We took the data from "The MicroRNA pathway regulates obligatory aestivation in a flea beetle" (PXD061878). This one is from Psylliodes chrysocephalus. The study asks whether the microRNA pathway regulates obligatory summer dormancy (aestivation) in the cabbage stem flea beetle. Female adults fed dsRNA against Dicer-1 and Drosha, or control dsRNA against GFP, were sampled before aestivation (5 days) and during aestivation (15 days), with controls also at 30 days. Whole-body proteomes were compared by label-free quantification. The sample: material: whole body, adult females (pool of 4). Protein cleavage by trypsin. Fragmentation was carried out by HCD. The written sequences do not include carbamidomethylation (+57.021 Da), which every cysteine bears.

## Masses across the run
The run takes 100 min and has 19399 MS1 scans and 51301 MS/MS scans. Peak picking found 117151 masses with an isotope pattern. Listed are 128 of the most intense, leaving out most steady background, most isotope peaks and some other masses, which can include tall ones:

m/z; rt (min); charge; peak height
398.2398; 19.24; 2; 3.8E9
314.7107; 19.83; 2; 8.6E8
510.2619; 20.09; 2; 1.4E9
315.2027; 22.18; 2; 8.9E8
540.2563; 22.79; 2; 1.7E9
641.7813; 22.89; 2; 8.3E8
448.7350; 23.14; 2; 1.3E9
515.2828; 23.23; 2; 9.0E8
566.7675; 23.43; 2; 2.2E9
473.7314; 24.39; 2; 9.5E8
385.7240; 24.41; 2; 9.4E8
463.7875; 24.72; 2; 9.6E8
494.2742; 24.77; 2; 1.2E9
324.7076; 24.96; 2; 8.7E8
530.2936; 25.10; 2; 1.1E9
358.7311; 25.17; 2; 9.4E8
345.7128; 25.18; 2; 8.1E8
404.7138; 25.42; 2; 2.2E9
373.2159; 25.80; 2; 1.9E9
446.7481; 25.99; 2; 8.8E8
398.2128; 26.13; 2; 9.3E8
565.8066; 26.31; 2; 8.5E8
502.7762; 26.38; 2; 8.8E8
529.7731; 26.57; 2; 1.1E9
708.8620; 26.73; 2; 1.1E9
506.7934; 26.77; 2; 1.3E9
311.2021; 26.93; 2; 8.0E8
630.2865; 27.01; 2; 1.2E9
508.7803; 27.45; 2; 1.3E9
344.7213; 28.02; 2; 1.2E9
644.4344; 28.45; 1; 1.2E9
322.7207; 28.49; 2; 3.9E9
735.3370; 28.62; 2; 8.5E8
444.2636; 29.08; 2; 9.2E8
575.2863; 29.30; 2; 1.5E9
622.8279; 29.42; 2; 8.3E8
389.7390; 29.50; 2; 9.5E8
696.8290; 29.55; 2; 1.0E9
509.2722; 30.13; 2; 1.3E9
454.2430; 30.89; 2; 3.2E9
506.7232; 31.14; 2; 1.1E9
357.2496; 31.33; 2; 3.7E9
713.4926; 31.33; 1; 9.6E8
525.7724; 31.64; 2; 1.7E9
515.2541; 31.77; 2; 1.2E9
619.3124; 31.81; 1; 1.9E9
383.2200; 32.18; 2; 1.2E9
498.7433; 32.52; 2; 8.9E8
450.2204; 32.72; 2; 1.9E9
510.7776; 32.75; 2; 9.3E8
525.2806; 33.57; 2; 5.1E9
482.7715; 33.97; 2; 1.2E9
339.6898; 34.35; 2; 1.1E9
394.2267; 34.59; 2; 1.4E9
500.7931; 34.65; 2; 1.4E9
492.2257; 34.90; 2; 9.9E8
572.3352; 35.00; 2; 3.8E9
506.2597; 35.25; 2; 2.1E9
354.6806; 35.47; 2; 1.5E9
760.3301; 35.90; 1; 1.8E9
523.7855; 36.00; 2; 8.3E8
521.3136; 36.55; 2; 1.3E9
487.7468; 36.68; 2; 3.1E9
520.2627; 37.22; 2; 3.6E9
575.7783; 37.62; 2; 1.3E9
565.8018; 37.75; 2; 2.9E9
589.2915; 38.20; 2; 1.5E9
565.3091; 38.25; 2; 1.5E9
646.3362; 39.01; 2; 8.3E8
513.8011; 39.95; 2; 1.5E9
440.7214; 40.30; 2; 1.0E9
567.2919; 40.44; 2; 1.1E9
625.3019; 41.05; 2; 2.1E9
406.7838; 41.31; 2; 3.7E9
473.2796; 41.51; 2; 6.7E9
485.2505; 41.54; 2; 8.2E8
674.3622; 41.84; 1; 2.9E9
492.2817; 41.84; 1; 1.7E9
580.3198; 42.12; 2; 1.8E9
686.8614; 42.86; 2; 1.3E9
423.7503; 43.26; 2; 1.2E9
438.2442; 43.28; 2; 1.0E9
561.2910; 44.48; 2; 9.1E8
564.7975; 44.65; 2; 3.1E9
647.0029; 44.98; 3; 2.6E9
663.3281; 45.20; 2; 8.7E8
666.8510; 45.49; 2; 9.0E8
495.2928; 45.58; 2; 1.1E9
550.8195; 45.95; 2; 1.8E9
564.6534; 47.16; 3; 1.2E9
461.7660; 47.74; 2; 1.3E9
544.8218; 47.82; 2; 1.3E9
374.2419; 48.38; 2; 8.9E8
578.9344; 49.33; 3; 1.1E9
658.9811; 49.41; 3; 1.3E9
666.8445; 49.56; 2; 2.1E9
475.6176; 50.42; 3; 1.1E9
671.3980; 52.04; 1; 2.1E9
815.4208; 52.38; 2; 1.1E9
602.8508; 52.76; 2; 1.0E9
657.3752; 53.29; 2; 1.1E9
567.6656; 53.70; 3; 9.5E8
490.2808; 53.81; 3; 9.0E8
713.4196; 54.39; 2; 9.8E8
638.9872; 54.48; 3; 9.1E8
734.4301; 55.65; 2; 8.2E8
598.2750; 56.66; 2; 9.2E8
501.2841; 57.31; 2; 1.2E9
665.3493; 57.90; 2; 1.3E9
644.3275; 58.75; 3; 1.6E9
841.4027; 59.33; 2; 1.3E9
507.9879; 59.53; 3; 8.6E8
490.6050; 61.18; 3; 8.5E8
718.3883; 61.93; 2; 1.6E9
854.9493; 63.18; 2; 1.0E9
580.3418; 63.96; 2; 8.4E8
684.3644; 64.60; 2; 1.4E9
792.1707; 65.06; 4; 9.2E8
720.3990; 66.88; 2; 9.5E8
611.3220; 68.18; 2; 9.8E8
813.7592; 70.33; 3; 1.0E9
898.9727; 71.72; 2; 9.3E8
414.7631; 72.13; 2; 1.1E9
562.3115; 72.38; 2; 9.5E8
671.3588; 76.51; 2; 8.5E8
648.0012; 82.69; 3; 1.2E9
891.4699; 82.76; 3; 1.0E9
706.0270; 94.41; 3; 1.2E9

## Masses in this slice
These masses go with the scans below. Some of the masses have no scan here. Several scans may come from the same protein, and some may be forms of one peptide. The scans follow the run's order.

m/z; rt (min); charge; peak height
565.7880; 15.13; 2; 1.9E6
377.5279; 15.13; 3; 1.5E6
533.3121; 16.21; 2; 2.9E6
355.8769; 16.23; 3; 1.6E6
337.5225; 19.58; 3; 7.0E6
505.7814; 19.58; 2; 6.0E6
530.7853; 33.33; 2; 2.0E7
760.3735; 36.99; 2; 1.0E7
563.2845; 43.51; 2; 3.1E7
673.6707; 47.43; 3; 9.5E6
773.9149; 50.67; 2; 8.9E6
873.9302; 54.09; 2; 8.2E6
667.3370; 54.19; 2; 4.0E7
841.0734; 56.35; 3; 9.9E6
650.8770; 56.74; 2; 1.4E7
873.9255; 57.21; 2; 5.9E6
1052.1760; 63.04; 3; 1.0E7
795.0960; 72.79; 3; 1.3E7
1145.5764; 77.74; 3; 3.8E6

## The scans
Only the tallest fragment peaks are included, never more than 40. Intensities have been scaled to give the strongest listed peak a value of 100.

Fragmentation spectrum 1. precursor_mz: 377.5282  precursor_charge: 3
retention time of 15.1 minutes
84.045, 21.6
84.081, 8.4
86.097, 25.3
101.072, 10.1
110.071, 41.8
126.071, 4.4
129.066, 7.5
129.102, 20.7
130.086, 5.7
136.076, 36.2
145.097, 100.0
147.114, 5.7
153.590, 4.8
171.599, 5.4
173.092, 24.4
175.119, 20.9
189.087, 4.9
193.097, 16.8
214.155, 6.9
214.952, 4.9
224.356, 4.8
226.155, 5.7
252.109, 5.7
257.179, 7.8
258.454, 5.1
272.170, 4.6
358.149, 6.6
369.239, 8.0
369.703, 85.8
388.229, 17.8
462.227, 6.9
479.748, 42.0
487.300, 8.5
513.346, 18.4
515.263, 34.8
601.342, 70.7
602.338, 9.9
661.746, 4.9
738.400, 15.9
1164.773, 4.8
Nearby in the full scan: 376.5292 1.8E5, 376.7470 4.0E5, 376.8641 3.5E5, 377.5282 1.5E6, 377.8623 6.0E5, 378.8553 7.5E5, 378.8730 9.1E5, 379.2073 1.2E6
Labelled peaks: 175.119 is y1 +R, 388.229 is y3 +NV, 487.300 is y4 +V, 601.342 is y5 +N, 738.400 is y6 +H, 369.703 is y6(2+), 479.748 is y8(2+) +GY, 515.263 is y9(2+) +A, 173.092 is b2 +TA, 145.097 is a2, 101.072 is int AG-28, 129.066 is int AG, 252.109 is int HN, 358.149 is int GYH, 110.071 is immonium H, 136.076 is immonium Y
Sequence: TAGYHNVNVR
Probability: 0.99

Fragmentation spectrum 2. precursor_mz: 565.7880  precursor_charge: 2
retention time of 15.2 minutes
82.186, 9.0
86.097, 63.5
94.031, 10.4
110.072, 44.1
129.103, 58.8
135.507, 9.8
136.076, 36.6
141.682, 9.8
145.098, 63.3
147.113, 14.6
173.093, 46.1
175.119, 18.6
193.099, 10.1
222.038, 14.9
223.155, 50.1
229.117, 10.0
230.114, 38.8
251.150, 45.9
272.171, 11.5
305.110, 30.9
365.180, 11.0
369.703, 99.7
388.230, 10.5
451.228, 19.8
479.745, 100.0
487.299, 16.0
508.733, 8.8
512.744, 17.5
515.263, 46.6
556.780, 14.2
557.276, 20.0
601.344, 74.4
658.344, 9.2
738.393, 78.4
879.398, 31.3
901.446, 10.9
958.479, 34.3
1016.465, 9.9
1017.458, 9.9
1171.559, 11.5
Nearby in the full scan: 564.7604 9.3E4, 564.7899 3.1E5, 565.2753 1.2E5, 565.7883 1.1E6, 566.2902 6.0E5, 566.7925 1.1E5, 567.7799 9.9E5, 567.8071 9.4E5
The same neutral mass as scan 1, in a different charge state and at about the same time. The peaks in common include that scan's y1, y3, y4, y5, y6, y6(2+), y8(2+) and y9(2+).
Labelled peaks: 175.119 is y1 +R, 388.230 is y3 +NV, 487.299 is y4 +V, 601.344 is y5 +N, 738.393 is y6 +H, 369.703 is y6(2+), 901.446 is y7 +Y, 451.228 is y7(2+), 958.479 is y8 +G, 479.745 is y8(2+), 515.263 is y9(2+) +A, 173.093 is b2 +TA, 230.114 is b3 +G, 145.098 is a2, 556.780 is precursor-18(2+), 557.276 is precursor-17(2+), 110.072 is immonium H, 136.076 is immonium Y
Sequence: TAGYHNVNVR
Probability: 0.99

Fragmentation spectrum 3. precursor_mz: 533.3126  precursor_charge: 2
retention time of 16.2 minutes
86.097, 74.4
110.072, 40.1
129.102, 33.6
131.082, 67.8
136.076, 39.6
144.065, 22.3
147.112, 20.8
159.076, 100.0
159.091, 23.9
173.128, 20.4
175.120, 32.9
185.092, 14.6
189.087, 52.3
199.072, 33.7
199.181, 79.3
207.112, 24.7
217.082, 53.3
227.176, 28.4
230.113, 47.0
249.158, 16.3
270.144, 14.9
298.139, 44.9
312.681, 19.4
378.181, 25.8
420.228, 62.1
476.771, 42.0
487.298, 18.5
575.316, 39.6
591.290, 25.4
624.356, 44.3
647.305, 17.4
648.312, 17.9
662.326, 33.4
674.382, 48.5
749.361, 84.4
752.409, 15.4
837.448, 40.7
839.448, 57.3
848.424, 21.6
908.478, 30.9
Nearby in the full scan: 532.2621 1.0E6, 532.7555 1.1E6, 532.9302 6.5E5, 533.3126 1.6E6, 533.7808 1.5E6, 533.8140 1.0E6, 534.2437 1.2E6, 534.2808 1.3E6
Labelled peaks: 175.120 is y1 +R, 487.298 is y4 +QAI, 624.356 is y5 +H, 312.681 is y5(2+), 752.409 is y6 +Q, 839.448 is y7 +S, 420.228 is y7(2+), 476.771 is y8(2+) +L, 227.176 is b2 +LL, 199.181 is a2, 86.097 is immonium L/I, 110.072 is immonium H
Sequence: LLSQHQAIR
Probability: 0.99

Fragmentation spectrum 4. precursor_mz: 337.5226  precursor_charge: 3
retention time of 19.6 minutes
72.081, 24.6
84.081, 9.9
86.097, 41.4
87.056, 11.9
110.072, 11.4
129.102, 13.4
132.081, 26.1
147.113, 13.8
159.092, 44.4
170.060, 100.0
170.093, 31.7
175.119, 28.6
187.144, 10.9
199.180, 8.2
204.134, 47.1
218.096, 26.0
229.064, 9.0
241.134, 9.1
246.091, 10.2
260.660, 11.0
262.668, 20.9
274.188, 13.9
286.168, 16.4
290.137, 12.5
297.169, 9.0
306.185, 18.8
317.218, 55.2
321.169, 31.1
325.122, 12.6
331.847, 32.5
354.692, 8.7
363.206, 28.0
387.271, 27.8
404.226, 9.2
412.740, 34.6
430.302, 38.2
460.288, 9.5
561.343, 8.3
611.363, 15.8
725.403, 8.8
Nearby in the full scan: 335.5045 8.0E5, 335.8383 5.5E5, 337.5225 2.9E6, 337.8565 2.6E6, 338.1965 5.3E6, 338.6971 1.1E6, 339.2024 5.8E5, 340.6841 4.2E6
Labelled peaks: 175.119 is y1 +R, 274.188 is y2 +V, 387.271 is y3 +L, 262.668 is y4(2+) +H, 611.363 is y5 +S, 306.185 is y5(2+), 725.403 is y6 +N, 363.206 is y6(2+), 412.740 is y7(2+) +V, 354.692 is y6-17(2+), 404.226 is y7-17(2+), 331.847 is precursor-17(3+), 72.081 is immonium V, 86.097 is immonium L/I, 87.056 is immonium N, 110.072 is immonium H, 159.092 is immonium W
Sequence: WVNSHLVR
Probability: 0.99

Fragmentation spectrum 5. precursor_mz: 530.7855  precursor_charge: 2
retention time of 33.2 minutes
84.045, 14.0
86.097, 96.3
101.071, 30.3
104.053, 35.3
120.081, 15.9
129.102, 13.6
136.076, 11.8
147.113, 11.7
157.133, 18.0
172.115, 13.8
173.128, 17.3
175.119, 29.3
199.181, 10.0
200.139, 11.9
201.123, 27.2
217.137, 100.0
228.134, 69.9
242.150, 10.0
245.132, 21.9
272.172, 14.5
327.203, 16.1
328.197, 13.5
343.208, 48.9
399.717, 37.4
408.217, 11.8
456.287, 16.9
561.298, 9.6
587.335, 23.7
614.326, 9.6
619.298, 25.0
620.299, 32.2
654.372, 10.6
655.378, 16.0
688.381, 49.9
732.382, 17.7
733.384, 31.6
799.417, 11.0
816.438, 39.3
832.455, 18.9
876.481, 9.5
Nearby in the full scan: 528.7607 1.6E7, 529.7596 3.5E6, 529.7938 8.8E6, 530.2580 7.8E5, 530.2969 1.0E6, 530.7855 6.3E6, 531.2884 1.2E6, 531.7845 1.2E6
Labelled peaks: 175.119 is y1 +R, 343.208 is y3 +PA, 587.335 is y5 +MI, 688.381 is y6 +T, 816.438 is y7 +Q, 245.132 is b2 +ML, 799.417 is y7-17, 399.717 is y7-18(2+), 217.137 is a2, 242.150 is int LQ, 84.045 is immonium Q-17, 86.097 is immonium L/I, 101.071 is immonium Q, 104.053 is immonium M
Sequence: MLQTMIPAR
Probability: 0.99

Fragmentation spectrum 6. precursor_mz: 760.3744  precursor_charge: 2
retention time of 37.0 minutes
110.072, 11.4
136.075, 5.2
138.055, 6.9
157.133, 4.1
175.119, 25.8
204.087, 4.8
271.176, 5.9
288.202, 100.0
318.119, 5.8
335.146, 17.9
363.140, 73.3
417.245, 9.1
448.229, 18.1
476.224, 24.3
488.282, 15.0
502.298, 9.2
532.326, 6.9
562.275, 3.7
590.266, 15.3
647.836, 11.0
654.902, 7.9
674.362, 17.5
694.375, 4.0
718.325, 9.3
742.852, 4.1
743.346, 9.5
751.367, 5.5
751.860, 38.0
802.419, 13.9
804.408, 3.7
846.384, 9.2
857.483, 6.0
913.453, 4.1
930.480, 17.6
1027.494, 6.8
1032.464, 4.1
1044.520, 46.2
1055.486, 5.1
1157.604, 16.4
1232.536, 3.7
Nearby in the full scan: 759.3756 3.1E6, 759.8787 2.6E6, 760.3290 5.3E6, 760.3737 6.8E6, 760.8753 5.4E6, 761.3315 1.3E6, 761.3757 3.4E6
Labelled peaks: 175.119 is y1 +R, 288.202 is y2 +L, 417.245 is y3 +E, 488.282 is y4 +A, 674.362 is y5 +W, 802.419 is y6 +Q, 930.480 is y7 +Q, 1044.520 is y8 +N, 1157.604 is y9 +L, 647.836 is y10(2+) +H, 363.140 is b3 +(pyro)-QNH, 476.224 is b4 +L, 590.266 is b5 +N, 718.325 is b6 +Q, 846.384 is b7 +Q, 1032.464 is b8 +W, 1232.536 is b10 +AE, 271.176 is y2-17, 913.453 is y7-17, 1027.494 is y8-17, 335.146 is a3, 448.229 is a4, 562.275 is a5, 751.367 is precursor-18(2+), 751.860 is precursor-17(2+), 110.072 is immonium H
Sequence: (pyro)-QNHLNQQWAELR
Probability: 0.99

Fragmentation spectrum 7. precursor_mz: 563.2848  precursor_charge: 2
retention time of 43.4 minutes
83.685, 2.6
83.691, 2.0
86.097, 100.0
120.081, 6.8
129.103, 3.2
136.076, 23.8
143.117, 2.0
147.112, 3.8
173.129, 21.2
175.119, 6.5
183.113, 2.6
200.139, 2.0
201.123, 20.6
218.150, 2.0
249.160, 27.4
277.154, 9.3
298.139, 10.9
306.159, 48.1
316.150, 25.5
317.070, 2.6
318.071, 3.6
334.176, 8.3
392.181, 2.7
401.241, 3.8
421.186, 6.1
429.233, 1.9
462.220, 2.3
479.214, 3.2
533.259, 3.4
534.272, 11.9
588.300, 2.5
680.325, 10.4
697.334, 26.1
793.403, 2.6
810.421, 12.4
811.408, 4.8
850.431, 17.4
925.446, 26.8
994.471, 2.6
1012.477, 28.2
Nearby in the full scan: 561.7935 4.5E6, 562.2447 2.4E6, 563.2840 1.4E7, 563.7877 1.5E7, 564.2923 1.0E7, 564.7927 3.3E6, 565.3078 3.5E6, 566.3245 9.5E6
Labelled peaks: 175.119 is y1 +R, 306.159 is y2 +M, 421.186 is y3 +D, 534.272 is y4 +I, 697.334 is y5 +Y, 810.421 is y6 +L, 925.446 is y7 +D, 1012.477 is y8 +S, 201.123 is b2 +IS, 316.150 is b3 +D, 429.233 is b4 +L, 994.471 is y8-18, 183.113 is b2-18, 298.139 is b3-18, 173.129 is a2, 401.241 is a4, 392.181 is int DLY, 479.214 is int SDLY, 86.097 is immonium L/I, 136.076 is immonium Y
Sequence: ISDLYIDMR
Probability: 0.99
Probably co-isolated: LYGIFADEAK, 2+, precursor 563.79. Ions: 147.112 is y1, 218.150 is y2, 277.154 is b2, 334.176 is b3, 462.220 is y4, 533.259 is y5, 680.325 is y6, 850.431 is y8

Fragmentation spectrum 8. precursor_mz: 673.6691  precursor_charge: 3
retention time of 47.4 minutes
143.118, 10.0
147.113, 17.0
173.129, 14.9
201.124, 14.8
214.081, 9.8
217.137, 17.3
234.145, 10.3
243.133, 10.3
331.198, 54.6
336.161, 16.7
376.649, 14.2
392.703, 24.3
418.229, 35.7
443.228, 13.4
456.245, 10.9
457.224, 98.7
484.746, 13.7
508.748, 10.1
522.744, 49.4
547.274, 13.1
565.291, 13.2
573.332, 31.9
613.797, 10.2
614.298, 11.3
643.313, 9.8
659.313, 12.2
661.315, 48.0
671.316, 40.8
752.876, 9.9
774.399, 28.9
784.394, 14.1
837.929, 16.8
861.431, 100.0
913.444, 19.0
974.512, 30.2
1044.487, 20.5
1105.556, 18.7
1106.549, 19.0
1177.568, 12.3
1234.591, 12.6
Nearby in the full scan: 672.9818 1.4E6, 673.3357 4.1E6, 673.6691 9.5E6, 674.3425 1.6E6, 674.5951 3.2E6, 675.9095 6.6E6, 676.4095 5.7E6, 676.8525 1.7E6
Labelled peaks: 547.274 is y4, 661.315 is y5 +N, 774.399 is y6 +I, 643.313 is y5-18, 913.444 is b16-18(2+)
Sequence: LLSESDGVEQWINEKDR at M+1
Probability: 0.60
Lower-ranked matches: none of these (prob. 0.40)

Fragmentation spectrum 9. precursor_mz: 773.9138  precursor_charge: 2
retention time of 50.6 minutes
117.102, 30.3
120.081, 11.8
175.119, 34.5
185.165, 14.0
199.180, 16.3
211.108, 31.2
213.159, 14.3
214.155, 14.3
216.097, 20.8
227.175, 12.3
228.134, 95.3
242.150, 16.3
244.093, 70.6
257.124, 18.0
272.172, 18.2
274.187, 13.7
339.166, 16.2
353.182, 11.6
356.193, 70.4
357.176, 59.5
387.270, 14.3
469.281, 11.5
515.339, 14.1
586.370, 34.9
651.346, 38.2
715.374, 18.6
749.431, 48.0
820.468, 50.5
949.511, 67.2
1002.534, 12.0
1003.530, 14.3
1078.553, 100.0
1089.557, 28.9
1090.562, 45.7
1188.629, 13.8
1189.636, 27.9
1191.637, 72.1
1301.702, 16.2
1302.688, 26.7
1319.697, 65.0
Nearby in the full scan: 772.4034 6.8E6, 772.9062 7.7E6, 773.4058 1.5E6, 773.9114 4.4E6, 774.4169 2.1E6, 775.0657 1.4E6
Labelled peaks: 175.119 is y1 +R, 274.187 is y2 +V, 387.270 is y3 +L, 586.370 is y5 +AQ, 749.431 is y6 +Y, 820.468 is y7 +A, 949.511 is y8 +E, 1078.553 is y9 +E, 1191.637 is y10 +L, 1319.697 is y11 +Q, 228.134 is b2 +VQ, 356.193 is b3 +Q, 469.281 is b4 +L, 651.346 is y11-18(2+), 715.374 is y12-18(2+), 211.108 is b2-17, 339.166 is b3-17, 185.165 is int LV-28, 213.159 is int LV, 214.155 is int QL-28, 242.150 is int QL, 257.124 is int QQ
Sequence: VQQLEEAYAQLVR
Probability: 0.99

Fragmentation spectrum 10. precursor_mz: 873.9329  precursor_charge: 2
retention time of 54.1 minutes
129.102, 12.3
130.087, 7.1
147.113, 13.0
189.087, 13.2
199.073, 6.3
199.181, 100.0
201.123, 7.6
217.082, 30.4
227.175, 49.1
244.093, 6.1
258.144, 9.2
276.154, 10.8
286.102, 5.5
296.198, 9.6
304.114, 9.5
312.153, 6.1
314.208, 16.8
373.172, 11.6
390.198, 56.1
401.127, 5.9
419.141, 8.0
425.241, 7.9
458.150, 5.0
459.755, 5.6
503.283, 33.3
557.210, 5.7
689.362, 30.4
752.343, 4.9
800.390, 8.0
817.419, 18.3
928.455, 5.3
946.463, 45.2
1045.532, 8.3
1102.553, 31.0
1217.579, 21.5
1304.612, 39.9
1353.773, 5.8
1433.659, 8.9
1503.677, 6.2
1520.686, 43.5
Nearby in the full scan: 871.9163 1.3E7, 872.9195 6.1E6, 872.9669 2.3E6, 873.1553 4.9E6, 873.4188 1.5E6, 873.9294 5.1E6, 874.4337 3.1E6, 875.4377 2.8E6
Labelled peaks: 147.113 is y1 +K, 276.154 is y2 +E, 390.198 is y3 +N, 503.283 is y4 +I, 689.362 is y5 +W, 817.419 is y6 +Q, 946.463 is y7 +E, 1045.532 is y8 +V, 1102.553 is y9 +G, 1217.579 is y10 +D, 1304.612 is y11 +S, 1433.659 is y12 +E, 1520.686 is y13 +S, 227.175 is b2 +LL, 314.208 is b3 +S, 129.102 is y1-18, 130.087 is y1-17, 258.144 is y2-18, 373.172 is y3-17, 800.390 is y6-17, 928.455 is y7-18, 296.198 is b3-18, 425.241 is b4-18, 199.181 is a2, 189.087 is int SE-28, 199.073 is int SE-18, 201.123 is int LS, 217.082 is int SE, 244.093 is int NE, 286.102 is int SES-18, 304.114 is int SES, 419.141 is int SESD
Sequence: LLSESDGVEQWINEK
Probability: 0.99

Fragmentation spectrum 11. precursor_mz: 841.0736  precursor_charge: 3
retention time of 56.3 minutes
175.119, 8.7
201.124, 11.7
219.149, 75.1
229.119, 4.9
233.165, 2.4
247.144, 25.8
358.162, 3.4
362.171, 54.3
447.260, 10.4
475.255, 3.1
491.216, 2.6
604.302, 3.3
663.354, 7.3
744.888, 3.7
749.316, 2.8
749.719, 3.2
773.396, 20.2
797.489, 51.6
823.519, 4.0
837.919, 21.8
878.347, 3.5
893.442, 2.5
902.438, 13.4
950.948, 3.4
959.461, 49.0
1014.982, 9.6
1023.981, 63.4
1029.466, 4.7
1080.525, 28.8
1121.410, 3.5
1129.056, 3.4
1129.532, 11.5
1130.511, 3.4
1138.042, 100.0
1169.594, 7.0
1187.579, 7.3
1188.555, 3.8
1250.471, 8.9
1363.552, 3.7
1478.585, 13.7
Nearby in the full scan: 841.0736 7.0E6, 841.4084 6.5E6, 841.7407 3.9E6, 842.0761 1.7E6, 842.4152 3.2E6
Labelled peaks: 175.119 is y1 +R, 797.489 is y7, 1169.594 is y10 +PCD, 663.354 is y11(2+) +R, 744.888 is y12(2+) +Y, 773.396 is y13(2+) +G, 837.919 is y14(2+) +E, 902.438 is y15(2+) +E, 959.461 is y16(2+) +N, 1023.981 is y17(2+) +E, 1080.525 is y18(2+) +I, 1138.042 is y19(2+) +D, 1187.579 is y20(2+) +V, 247.144 is b2 +FV, 362.171 is b3 +D, 475.255 is b4 +I, 604.302 is b5 +E, 893.442 is y15-18(2+), 950.948 is y16-17(2+), 1014.982 is y17-18(2+), 1129.532 is y19-17(2+), 219.149 is a2, 447.260 is a4, 201.124 is int DI-28, 229.119 is int DI, 358.162 is int DIE
Sequence: FVDIENEEGYRPCDPALVLER
Probability: 0.99

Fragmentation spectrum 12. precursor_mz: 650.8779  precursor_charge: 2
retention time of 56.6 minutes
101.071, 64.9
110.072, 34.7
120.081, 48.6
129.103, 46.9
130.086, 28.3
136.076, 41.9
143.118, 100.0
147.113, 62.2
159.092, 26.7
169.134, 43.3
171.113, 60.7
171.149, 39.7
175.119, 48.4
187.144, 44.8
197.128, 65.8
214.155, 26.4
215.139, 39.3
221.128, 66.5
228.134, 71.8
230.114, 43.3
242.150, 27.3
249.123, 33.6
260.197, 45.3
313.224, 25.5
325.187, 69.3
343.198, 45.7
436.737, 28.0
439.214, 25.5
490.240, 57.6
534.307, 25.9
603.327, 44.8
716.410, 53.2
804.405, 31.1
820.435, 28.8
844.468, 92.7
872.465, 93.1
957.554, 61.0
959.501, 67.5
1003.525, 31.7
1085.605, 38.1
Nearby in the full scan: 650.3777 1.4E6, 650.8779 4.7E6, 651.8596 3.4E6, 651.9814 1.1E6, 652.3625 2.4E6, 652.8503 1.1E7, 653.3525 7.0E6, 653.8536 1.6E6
Labelled peaks: 175.119 is y1 +R, 490.240 is y3 +WE, 603.327 is y4 +I, 716.410 is y5 +L, 844.468 is y6 +Q, 957.554 is y7 +I, 1085.605 is y8 +Q, 215.139 is b2 +IT, 343.198 is b3 +Q, 534.307 is y8-18(2+), 197.128 is b2-18, 325.187 is b3-18, 187.144 is a2, 101.071 is immonium Q, 159.092 is immonium W
Sequence: ITQIQLIWER at M+1
Probability: 0.99

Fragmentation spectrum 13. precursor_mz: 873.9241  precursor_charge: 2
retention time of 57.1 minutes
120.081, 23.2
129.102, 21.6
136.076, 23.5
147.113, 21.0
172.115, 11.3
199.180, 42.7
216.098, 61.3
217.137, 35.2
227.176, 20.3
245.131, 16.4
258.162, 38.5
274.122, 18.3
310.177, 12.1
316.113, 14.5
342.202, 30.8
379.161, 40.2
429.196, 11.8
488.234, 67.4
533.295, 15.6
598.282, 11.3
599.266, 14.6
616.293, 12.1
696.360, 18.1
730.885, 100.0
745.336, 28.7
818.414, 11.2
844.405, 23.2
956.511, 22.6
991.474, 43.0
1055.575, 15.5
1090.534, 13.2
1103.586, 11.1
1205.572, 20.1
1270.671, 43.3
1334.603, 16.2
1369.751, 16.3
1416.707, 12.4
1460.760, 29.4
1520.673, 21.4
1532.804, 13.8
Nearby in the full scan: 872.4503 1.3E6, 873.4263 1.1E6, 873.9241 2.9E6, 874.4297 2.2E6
Labelled peaks: 147.113 is y1 +K, 488.234 is y4 +PDE, 616.293 is y5 +Q, 745.336 is y6 +E, 844.405 is y7 +V, 991.474 is y8 +F, 1090.534 is y9 +V, 1205.572 is y10 +D, 1334.603 is y11 +E, 1520.673 is y13 +DA, 227.176 is b2 +LL, 342.202 is b3 +D, 129.102 is y1-18, 598.282 is y5-18, 599.266 is y5-17, 199.180 is a2, 316.113 is int DAE, 429.196 is int LDAE, 120.081 is immonium F
Sequence: LLDAEDVFVEQPDEK
Probability: 0.99

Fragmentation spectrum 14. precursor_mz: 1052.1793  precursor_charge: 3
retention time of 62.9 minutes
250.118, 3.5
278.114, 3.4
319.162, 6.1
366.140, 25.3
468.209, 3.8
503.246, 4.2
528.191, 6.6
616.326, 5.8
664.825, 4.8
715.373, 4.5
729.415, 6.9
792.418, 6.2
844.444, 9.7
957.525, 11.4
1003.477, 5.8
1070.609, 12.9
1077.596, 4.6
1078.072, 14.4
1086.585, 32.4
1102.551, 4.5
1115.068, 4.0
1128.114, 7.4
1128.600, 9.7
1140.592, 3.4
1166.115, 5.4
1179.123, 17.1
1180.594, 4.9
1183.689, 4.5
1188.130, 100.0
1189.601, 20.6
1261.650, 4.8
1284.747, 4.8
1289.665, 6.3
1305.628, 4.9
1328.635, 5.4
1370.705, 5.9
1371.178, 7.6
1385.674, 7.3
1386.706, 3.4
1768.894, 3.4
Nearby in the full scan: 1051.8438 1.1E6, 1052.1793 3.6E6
Labelled peaks: 715.373 is y6, 1003.477 is y9 +SNS, 1102.551 is y10 +V, 1328.635 is y12 +PE, 664.825 is y12(2+), 1385.674 is y13 +G, 278.114 is b2 +NY, 1768.894 is b16, 250.118 is a2
Sequence: NYVSVIDSLHQQAEALGPEVSNSPEVSQR at M+1
Probability: 0.25
Lower-ranked matches: NYVSVIDSLHQ(deam)QAEALGPEVSNSPEVSQR (prob. 0.15); NYVSVIDSLHQQ(deam)AEALGPEVSNSPEVSQR (prob. 0.15); none of these (prob. 0.45)

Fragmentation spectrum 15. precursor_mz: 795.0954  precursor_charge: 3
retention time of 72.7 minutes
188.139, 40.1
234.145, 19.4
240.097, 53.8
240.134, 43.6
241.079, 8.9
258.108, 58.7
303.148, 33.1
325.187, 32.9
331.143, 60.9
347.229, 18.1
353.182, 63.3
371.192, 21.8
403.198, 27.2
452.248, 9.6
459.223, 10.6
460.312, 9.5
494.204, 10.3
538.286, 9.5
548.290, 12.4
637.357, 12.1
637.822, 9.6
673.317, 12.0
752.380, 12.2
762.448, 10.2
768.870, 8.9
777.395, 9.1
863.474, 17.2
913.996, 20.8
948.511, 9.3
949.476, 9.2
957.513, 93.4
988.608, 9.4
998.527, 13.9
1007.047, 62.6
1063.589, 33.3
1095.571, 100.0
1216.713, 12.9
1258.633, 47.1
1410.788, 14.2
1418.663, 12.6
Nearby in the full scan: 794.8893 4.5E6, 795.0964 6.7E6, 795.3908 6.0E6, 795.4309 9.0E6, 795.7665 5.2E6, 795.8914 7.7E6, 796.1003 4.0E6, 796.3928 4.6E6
Labelled peaks: 234.145 is y2 +SK, 347.229 is y3 +L, 460.312 is y4 +L, 988.608 is y9, 1216.713 is y11 +DL, 1410.788 is y13 +GH, 762.448 is y14(2+) +I, 863.474 is y16(2+) +SD, 913.996 is y17(2+) +T, 957.513 is y18(2+) +S, 1007.047 is y19(2+) +V, 1063.589 is y20(2+) +I, 258.108 is b2 +EQ, 371.192 is b3 +I, 948.511 is y18-18(2+), 998.527 is y19-17(2+), 240.097 is b2-18, 241.079 is b2-17, 353.182 is b3-18, 452.248 is b4-18
Sequence: EQIVSTSDIGHDLTTVNLLLSK
Probability: 0.99

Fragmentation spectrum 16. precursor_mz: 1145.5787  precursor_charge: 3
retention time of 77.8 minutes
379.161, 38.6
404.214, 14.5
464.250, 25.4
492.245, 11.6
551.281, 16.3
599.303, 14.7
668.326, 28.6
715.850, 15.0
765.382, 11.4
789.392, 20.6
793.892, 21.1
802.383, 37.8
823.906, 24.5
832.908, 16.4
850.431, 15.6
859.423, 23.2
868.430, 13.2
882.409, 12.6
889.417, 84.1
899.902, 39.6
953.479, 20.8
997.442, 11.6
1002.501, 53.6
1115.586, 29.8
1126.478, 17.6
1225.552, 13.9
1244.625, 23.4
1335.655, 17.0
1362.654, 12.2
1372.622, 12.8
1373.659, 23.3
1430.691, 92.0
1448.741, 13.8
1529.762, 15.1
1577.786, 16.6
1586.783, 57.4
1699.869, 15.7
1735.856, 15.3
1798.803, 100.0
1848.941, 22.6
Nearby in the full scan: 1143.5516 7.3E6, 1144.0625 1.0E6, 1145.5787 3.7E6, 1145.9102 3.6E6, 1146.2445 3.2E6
Labelled peaks: 404.214 is y4, 551.281 is y5 +F, 802.383 is y8 +GGH, 889.417 is y9 +S, 1002.501 is y10 +I, 1115.586 is y11 +L, 1244.625 is y12 +E, 1373.659 is y13 +E, 1430.691 is y14 +G, 715.850 is y14(2+), 1529.762 is y15 +V, 765.382 is y15(2+), 1586.783 is y16 +G, 793.892 is y16(2+), 1699.869 is y17 +L, 850.431 is y17(2+), 599.303 is b5, 1335.655 is b12, 668.326 is b12(2+), 1448.741 is b13 +L, 1577.786 is b14 +E, 789.392 is b14(2+), 832.908 is b15(2+) +S, 1735.856 is b16 +A, 868.430 is b16(2+), 1848.941 is b17 +L, 953.479 is b18(2+) +G, 823.906 is b15-18(2+), 859.423 is b16-18(2+)
Sequence: ILENELAAHESQLESALGVGEELISGGHFGAEK
Probability: 0.99

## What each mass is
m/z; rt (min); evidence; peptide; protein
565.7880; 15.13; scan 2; TAGYHNVNVR; Spectrin beta chain (A0A9P0CIG6)
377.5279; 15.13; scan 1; TAGYHNVNVR; Spectrin beta chain (A0A9P0CIG6)
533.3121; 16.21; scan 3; LLSQHQAIR; Spectrin beta chain (A0A9P0CIG6)
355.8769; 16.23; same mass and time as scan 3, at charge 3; LLSQHQAIR; Spectrin beta chain (A0A9P0CIG6)
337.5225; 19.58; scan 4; WVNSHLVR; Spectrin beta chain (A0A9P0CIG6)
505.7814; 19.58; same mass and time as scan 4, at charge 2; WVNSHLVR; Spectrin beta chain (A0A9P0CIG6)
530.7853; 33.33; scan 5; MLQTMIPAR; Spectrin beta chain (A0A9P0CIG6)
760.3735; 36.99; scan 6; (pyro)-QNHLNQQWAELR; Spectrin beta chain (A0A9P0CIG6)
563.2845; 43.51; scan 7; ISDLYIDMR; Spectrin beta chain (A0A9P0CIG6)
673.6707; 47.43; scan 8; LLSESDGVEQWINEKDR at M+1 (uncertain); Spectrin beta chain (A0A9P0CIG6), if the peptide is right
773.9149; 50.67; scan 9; VQQLEEAYAQLVR; Spectrin beta chain (A0A9P0CIG6)
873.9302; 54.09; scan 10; LLSESDGVEQWINEK; Spectrin beta chain (A0A9P0CIG6)
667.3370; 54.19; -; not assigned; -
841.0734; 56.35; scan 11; FVDIENEEGYRPCDPALVLER; Spectrin beta chain (A0A9P0CIG6)
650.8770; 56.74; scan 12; ITQIQLIWER at M+1; Spectrin beta chain (A0A9P0CIG6)
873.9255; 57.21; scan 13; LLDAEDVFVEQPDEK; Spectrin beta chain (A0A9P0CIG6)
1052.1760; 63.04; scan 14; NYVSVIDSLHQQAEALGPEVSNSPEVSQR at M+1 (only a guess); Spectrin beta chain (A0A9P0CIG6), if the peptide is right
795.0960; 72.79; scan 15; EQIVSTSDIGHDLTTVNLLLSK; Spectrin beta chain (A0A9P0CIG6)
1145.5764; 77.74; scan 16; ILENELAAHESQLESALGVGEELISGGHFGAEK; Spectrin beta chain (A0A9P0CIG6)

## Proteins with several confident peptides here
- Scans 1, 2, 3, 4, 5, 6, 7, 9, 10, 11, 12, 13, 15 and 16: 13 peptides of Spectrin beta chain (PSYICH_LOCUS1264, A0A9P0CIG6). These scans cover residues 57-64, 69-77, 181-190, 244-258, 588-621, 654-675, 678-710, 850-864, 867-875, 926-937, 1033-1042 and 1096-1104 of its 2371 residues. Scans 8 and 14 may belong here too.